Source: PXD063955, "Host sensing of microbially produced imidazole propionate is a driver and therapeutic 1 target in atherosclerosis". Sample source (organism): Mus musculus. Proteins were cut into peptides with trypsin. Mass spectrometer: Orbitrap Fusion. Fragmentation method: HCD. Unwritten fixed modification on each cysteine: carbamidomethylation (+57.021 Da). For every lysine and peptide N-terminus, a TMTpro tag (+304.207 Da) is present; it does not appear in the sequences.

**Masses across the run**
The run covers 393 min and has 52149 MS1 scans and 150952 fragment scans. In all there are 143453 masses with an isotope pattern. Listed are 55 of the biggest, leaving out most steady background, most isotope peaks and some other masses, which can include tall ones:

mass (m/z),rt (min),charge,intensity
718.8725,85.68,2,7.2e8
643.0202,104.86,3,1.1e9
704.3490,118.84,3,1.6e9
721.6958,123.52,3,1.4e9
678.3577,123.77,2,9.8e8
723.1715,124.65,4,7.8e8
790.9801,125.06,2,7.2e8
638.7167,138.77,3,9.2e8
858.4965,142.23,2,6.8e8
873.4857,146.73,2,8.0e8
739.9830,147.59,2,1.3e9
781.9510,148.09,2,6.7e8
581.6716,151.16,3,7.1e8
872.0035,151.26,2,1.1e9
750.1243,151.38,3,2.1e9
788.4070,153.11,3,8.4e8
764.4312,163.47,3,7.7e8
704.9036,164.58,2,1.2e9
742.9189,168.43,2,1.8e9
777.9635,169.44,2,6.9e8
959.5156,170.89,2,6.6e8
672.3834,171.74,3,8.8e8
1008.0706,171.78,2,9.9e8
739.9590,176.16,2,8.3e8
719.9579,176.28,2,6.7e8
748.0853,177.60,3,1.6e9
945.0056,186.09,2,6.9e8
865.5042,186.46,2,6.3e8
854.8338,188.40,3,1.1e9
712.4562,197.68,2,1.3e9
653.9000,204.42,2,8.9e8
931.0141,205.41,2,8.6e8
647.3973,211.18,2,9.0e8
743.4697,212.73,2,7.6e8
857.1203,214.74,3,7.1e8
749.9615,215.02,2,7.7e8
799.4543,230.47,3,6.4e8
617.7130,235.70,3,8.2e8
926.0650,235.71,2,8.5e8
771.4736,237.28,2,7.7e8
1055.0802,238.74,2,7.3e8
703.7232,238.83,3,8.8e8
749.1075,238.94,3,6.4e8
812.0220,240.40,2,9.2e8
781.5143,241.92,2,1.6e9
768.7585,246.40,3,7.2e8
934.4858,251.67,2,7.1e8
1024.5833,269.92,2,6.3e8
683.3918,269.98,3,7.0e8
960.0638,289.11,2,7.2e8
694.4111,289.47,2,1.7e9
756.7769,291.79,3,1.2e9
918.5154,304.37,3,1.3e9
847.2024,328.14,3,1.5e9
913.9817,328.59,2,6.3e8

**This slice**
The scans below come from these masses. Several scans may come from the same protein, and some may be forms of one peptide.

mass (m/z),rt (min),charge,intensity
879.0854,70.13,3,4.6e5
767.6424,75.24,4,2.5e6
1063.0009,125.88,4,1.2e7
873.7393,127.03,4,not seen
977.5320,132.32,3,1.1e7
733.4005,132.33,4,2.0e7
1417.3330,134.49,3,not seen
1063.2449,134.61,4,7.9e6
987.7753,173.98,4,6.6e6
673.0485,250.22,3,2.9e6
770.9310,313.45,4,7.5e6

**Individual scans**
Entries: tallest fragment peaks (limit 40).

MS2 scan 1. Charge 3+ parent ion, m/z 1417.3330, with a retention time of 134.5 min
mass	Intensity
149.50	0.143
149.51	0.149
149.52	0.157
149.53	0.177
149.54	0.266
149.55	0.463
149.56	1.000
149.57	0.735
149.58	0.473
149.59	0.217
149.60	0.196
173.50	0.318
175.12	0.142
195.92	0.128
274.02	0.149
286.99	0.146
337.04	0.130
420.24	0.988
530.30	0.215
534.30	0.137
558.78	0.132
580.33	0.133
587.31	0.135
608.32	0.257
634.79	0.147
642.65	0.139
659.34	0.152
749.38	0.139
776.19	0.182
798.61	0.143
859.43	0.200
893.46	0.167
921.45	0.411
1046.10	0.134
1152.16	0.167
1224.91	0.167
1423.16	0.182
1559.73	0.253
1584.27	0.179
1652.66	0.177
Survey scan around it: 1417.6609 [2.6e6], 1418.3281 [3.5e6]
Annotated peaks: 175.12 -> y1+, 420.24 -> b1+, 530.30 -> y5+, 580.33 -> a3+, 608.32 -> b3+, 659.34 -> y6+, 859.43 -> y8+, 893.46 -> a6+, 921.45 -> b6+, 1423.16 -> y24++, 1559.73 -> b13+
Sequences that fit:
1. N(deam)STPSEPDSGQGPPAEEEEGEEEAAKEEAEAQGVR, very likely
Protein: Hepatoma-derived growth factor (Hdgf, P51859)

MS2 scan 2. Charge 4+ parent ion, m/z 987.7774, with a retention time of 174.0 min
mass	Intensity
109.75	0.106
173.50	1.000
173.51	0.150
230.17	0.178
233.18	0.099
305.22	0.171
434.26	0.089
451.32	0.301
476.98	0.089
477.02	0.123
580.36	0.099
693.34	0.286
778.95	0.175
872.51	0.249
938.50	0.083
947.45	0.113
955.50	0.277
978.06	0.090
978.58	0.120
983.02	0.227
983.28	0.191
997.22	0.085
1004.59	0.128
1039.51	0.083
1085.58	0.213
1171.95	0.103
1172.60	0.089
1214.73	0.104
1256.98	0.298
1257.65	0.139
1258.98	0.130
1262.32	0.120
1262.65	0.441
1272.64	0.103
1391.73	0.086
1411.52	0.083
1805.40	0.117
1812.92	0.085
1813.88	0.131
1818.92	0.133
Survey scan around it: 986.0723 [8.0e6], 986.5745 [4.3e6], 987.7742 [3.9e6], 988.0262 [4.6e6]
Annotated peaks: 305.22 -> whole tag, 434.26 -> b1+, 451.32 -> y1+, 580.36 -> y2+, 693.34 -> b4+, 778.95 -> y11++, 872.51 -> y18+++, 947.45 -> b11++, 983.02 -> prec-H2O++++, 983.28 -> prec-H2O++++ 13C, 1004.59 -> y6+, 1039.51 -> b13++, 1085.58 -> y23+++, 1171.95 -> y26+++, 1214.73 -> y8+
Sequences that fit:
1. ESGDHEEEDKEIAALEGERPLPVEVEK via the M+1 peak, very likely
Protein: Hepatoma-derived growth factor (Hdgf, P51859)

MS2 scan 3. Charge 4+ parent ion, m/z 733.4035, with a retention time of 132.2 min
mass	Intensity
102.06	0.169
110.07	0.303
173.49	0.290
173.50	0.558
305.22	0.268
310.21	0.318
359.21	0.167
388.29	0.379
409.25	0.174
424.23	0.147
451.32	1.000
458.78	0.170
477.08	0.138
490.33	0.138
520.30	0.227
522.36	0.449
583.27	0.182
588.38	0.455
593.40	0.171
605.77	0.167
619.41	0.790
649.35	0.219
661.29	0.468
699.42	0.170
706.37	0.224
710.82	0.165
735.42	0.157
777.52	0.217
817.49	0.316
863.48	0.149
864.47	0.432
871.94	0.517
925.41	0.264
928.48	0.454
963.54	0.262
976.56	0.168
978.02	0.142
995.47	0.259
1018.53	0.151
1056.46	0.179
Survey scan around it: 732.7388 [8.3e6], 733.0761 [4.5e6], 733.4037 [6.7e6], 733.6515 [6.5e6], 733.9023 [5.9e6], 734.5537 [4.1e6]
Annotated peaks: 102.06 -> E immonium, 305.22 -> whole tag, 310.21 -> y3++, 451.32 -> y1+, 490.33 -> internal-GK, 520.30 -> b3+, 522.36 -> y2+, 619.41 -> y3+, 649.35 -> b4+, 706.37 -> b5+, 863.48 -> y5+, 871.94 -> b12++, 928.48 -> b13++, 976.56 -> y6+, 978.02 -> b14++, 995.47 -> b8+
Sequences that fit:
1. GSAEGSSDEEGKLVIDEPAK, near certain
Protein: Hepatoma-derived growth factor (Hdgf, P51859)
Another precursor seems to contribute: ESLTEVSETVTQHK [z=3] - 588.38 -> y2+, 735.42 -> b4+, 817.49 -> y4+, 864.47 -> b5+, 963.54 -> b6+

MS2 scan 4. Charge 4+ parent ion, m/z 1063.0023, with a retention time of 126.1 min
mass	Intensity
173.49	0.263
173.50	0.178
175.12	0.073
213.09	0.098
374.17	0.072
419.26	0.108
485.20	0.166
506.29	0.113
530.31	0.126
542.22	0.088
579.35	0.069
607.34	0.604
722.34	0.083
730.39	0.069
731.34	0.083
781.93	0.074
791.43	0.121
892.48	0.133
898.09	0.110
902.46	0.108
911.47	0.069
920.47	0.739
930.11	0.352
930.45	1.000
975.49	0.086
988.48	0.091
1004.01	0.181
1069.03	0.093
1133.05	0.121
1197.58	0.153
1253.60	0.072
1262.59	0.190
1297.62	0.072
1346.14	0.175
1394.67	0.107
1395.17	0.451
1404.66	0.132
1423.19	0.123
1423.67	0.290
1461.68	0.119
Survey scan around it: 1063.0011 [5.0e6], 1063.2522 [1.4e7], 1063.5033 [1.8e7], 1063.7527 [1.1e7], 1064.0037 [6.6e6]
Compared with scan 1, this peptide measures about 1.00 Da lighter. The peaks in common include that scan's y1+, y5+ and y24++. Moved by the same mass: scan 1's b6+ to 920.47.
Annotated peaks: 175.12 -> y1+, 213.09 -> internal-PD, 419.26 -> b1+, 485.20 -> internal-PDSGQ, 506.29 -> b2+, 530.31 -> y5+, 542.22 -> internal-PDSGQG, 579.35 -> a3+, 607.34 -> b3+, 730.39 -> y7+, 781.93 -> y12++, 791.43 -> b5+, 892.48 -> a6+, 902.46 -> b6-H2O+, 920.47 -> b6+, 930.11 -> y23+++, 930.45 -> y23+++ 13C, 975.49 -> y15++, 988.48 -> y9+, 1004.01 -> y16++, 1133.05 -> y18++, 1197.58 -> y19++, 1297.62 -> y21++, 1346.14 -> y22++, 1394.67 -> y23++, 1404.66 -> b11+, 1423.19 -> y24++, 1461.68 -> b12+
Sequences that fit:
1. NSTPSEPDSGQGPPAEEEEGEEEAAKEEAEAQGVR, near certain
Protein: Hepatoma-derived growth factor (Hdgf, P51859)

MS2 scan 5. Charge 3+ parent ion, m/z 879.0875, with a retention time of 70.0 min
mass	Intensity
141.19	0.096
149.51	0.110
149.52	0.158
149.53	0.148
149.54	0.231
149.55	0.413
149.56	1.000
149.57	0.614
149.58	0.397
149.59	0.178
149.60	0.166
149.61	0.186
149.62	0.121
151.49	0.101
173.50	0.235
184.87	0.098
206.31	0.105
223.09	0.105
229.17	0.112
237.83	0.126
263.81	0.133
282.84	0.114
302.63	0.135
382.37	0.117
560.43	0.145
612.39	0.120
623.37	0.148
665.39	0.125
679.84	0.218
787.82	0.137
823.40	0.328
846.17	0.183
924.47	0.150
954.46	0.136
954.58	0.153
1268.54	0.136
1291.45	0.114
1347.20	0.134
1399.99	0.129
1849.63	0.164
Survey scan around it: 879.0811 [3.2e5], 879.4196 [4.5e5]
Annotated peaks: 623.37 -> y3+, 679.84 -> y10++, 823.40 -> b5+, 924.47 -> y6+
Sequences that fit:
1. SCAAEPEVEPEAHEGDGDK, toss-up
Protein: Hepatoma-derived growth factor (Hdgf, P51859), if the peptide is right

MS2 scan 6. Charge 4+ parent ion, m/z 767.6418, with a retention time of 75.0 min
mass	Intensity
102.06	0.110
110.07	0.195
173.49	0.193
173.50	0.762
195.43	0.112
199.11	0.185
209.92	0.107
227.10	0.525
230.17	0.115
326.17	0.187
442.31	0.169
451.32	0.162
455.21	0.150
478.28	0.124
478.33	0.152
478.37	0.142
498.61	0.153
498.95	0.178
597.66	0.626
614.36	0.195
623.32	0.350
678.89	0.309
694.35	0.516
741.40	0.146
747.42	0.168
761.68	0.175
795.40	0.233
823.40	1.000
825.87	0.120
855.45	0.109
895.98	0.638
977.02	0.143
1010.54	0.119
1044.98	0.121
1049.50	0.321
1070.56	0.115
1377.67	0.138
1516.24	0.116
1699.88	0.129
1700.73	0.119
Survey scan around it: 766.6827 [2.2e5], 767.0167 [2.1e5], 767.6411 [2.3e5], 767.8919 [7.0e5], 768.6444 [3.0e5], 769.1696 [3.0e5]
Annotated peaks: 102.06 -> E immonium, 110.07 -> H immonium, 199.11 -> internal-EP-CO, 227.10 -> internal-EP, 326.17 -> internal-PEV, 442.31 -> y2++, 451.32 -> y1+, 455.21 -> internal-EPEV, 498.61 -> y8+++, 498.95 -> y8+++ 13C, 597.66 -> y11+++, 614.36 -> y6++, 623.32 -> b3+, 678.89 -> y7++, 694.35 -> b4+, 747.42 -> y8++, 795.40 -> a5+, 823.40 -> b5+, 895.98 -> y11++, 1049.50 -> b7+
Sequences that fit:
1. SCAAEPEVEPEAHEGDGDKK, near certain
Protein: Hepatoma-derived growth factor (Hdgf, P51859)

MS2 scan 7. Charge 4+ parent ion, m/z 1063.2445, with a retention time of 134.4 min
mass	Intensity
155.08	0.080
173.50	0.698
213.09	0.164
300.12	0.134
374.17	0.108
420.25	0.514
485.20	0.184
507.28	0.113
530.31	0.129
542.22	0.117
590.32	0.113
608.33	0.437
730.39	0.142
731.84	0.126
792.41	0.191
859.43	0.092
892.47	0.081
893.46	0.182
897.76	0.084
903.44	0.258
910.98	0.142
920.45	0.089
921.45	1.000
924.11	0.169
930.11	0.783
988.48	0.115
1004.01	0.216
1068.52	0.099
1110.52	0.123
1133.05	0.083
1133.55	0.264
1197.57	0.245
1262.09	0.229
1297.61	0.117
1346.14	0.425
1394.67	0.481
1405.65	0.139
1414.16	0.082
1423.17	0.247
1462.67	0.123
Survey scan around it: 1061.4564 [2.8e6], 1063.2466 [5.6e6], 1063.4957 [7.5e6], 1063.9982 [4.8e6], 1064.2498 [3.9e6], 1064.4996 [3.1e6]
Same neutral mass as scan 1, in a different charge state and at about the same time. Shared peaks include that scan's b1+, b3+, b6+, y5+, y8+ and y24++.
Annotated peaks: 155.08 -> internal-GP, 213.09 -> internal-PD, 300.12 -> internal-PDS, 420.25 -> b1+, 485.20 -> internal-PDSGQ, 507.28 -> b2+, 530.31 -> y5+, 542.22 -> internal-PDSGQG, 590.32 -> b3-H2O+, 608.33 -> b3+, 730.39 -> y7+, 792.41 -> b5+, 859.43 -> y8+, 893.46 -> a6+, 897.76 -> y22+++, 903.44 -> b6-H2O+, 910.98 -> y14++, 921.45 -> b6+, 930.11 -> y23+++, 988.48 -> y9+, 1004.01 -> y16++, 1068.52 -> y17++, 1110.52 -> y29+++, 1133.05 -> y18++, 1133.55 -> b8+, 1197.57 -> y19++, 1262.09 -> y20++, 1297.61 -> y21++, 1346.14 -> y22++, 1394.67 -> y23++, 1405.65 -> b11+, 1423.17 -> y24++, 1462.67 -> b12+
Sequences that fit:
1. N(deam)STPSEPDSGQGPPAEEEEGEEEAAKEEAEAQGVR, near certain
Protein: Hepatoma-derived growth factor (Hdgf, P51859)

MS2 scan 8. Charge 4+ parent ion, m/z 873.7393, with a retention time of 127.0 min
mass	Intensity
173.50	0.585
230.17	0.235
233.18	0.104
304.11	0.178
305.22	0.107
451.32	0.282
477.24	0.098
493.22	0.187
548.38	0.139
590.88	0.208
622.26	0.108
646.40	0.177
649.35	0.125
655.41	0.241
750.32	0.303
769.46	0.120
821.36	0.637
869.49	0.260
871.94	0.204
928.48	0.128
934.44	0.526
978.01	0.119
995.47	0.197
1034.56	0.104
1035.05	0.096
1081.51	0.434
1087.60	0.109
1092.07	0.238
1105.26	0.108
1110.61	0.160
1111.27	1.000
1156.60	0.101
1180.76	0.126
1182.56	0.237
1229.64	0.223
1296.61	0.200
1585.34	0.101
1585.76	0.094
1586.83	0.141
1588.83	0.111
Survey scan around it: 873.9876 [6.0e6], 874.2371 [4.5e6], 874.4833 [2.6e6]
Against scan 3, the neutral mass is about 561.34 Da heavier. Recurring here: scan 3's b4+, b8+, b12++, b13++, b14++ and y1+. Shifted by that mass, divided by the ion's charge: that scan's y3+ to 1180.76 (y5+ here), y3++ to 590.88 (y5++ here).
Annotated peaks: 305.22 -> whole tag, 451.32 -> y1+, 590.88 -> y5++, 646.40 -> y6-H2O++, 649.35 -> b4+, 655.41 -> y6++, 769.46 -> y8++, 869.49 -> prec-NH3++++, 871.94 -> b12++, 928.48 -> b13++, 978.01 -> b14++, 995.47 -> b8+, 1034.56 -> b15++, 1092.07 -> b16++, 1156.60 -> b17++, 1180.76 -> y5+
Sequences that fit:
1. GSAEGSSDEEGKLVIDEPAKEK, very likely
Protein: Hepatoma-derived growth factor (Hdgf, P51859)

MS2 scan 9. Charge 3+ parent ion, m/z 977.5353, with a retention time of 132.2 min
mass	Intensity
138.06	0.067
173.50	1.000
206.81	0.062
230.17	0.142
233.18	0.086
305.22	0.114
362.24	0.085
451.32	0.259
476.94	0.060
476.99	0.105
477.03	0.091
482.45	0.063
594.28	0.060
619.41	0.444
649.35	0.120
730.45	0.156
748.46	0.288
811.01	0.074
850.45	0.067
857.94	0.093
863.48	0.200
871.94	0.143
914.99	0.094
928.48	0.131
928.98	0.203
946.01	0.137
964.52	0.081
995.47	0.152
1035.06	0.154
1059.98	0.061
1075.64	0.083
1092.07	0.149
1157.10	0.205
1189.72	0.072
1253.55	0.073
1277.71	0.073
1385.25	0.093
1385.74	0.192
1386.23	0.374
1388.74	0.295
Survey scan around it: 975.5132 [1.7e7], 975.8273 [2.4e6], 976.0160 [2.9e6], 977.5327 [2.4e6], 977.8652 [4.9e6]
The same neutral mass as scan 3, at another charge and at about the same time. Recurring here: scan 3's b4+, b8+, b12++, b13++, y1+, y3+ and y5+.
Annotated peaks: 305.22 -> whole tag, 362.24 -> b1+, 451.32 -> y1+, 619.41 -> y3+, 649.35 -> b4+, 730.45 -> y4-H2O+, 748.46 -> y4+, 811.01 -> y9++, 863.48 -> y5+, 871.94 -> b12++, 928.48 -> b13++, 928.98 -> b13++ 13C, 995.47 -> b8+, 1075.64 -> y7+, 1092.07 -> b16++, 1253.55 -> b10+
Sequences that fit:
1. GSAEGSSDEEGKLVIDEPAK, near certain
Protein: Hepatoma-derived growth factor (Hdgf, P51859)

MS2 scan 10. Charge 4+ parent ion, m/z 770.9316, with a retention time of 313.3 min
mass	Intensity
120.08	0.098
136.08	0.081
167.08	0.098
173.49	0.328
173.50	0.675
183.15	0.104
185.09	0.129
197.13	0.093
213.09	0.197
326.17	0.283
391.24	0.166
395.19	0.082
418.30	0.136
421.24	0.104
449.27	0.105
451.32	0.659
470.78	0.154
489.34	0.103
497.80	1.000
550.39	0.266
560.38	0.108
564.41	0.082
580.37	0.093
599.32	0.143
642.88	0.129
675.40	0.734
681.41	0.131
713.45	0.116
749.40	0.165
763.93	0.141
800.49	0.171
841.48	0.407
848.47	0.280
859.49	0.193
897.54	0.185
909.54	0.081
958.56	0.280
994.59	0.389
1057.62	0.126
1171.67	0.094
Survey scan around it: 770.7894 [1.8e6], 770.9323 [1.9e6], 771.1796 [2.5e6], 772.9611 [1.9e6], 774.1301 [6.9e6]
Annotated peaks: 120.08 -> F immonium, 136.08 -> Y immonium, 167.08 -> internal-PS-H2O, 185.09 -> internal-PS, 213.09 -> internal-DP, 326.17 -> internal-PDI, 418.30 -> b1+, 449.27 -> y5++, 451.32 -> y1+, 489.34 -> b2+, 497.80 -> y6++, 550.39 -> y2+, 560.38 -> b3+, 675.40 -> b4+, 713.45 -> y3+, 800.49 -> y4+, 841.48 -> b6-H2O+, 859.49 -> b6+, 897.54 -> y5+, 958.56 -> b7+, 994.59 -> y6+, 1057.62 -> b8+, 1171.67 -> b9+
Sequences that fit:
1. LAADPSVVNLGQGFPDISPPSYVK via the M+1 peak, near certain
Protein: Kynurenine--oxoglutarate transaminase 3 (Kyat3, Q71RI9)

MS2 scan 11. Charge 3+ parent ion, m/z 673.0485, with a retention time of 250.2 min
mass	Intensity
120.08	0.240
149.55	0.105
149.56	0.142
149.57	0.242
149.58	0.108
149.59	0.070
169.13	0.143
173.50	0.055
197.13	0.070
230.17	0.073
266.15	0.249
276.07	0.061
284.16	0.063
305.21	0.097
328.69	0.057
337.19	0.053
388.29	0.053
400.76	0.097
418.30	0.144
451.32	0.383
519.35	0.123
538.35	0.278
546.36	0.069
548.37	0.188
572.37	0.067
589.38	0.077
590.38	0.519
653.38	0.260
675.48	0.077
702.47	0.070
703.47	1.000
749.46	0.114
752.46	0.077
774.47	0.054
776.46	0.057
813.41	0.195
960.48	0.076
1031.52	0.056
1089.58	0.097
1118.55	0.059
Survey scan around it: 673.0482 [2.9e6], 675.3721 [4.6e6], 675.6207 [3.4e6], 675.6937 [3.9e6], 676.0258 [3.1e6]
Annotated peaks: 120.08 -> F immonium, 169.13 -> internal-PV-CO, 197.13 -> internal-PV, 266.15 -> internal-PVS-H2O, 276.07 -> internal-CD, 284.16 -> internal-PVS, 305.21 -> whole tag, 418.30 -> b1+, 451.32 -> y1+, 519.35 -> b2+, 538.35 -> y2+, 572.37 -> b3-H2O+, 590.38 -> b3+, 653.38 -> y3+, 675.48 -> a4+, 703.47 -> b4+, 813.41 -> y4+, 960.48 -> y5+, 1031.52 -> y6+, 1118.55 -> y7+
Sequences that fit:
1. LTAIPVSAFCDSK, near certain
Protein: Kynurenine--oxoglutarate transaminase 3 (Kyat3, Q71RI9)

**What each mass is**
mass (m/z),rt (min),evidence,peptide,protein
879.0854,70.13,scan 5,SCAAEPEVEPEAHEGDGDK (uncertain),"Hdgf, if the peptide is right"
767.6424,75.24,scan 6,SCAAEPEVEPEAHEGDGDKK,Hdgf
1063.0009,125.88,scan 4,NSTPSEPDSGQGPPAEEEEGEEEAAKEEAEAQGVR,Hdgf
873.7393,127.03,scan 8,GSAEGSSDEEGKLVIDEPAKEK,Hdgf
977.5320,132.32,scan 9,GSAEGSSDEEGKLVIDEPAK,Hdgf
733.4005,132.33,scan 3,GSAEGSSDEEGKLVIDEPAK,Hdgf
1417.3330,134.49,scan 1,N(deam)STPSEPDSGQGPPAEEEEGEEEAAKEEAEAQGVR,Hdgf
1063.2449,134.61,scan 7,N(deam)STPSEPDSGQGPPAEEEEGEEEAAKEEAEAQGVR,Hdgf
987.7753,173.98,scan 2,ESGDHEEEDKEIAALEGERPLPVEVEK via the M+1 peak,Hdgf
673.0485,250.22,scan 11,LTAIPVSAFCDSK,Kyat3
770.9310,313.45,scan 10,LAADPSVVNLGQGFPDISPPSYVK via the M+1 peak,Kyat3

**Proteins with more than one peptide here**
- Scans 1, 2, 3, 4, 6, 7, 8 and 9: 5 peptides of Hepatoma-derived growth factor (Hdgf, P51859). These scans cover residues 107-148 and 171-232 of its 237 residues. Scan 5 may belong here too.
- Scans 10 and 11: 2 peptides of Kynurenine--oxoglutarate transaminase 3 (Kyat3, Q71RI9). These scans cover residues 60-83 and 408-420 of its 455 residues.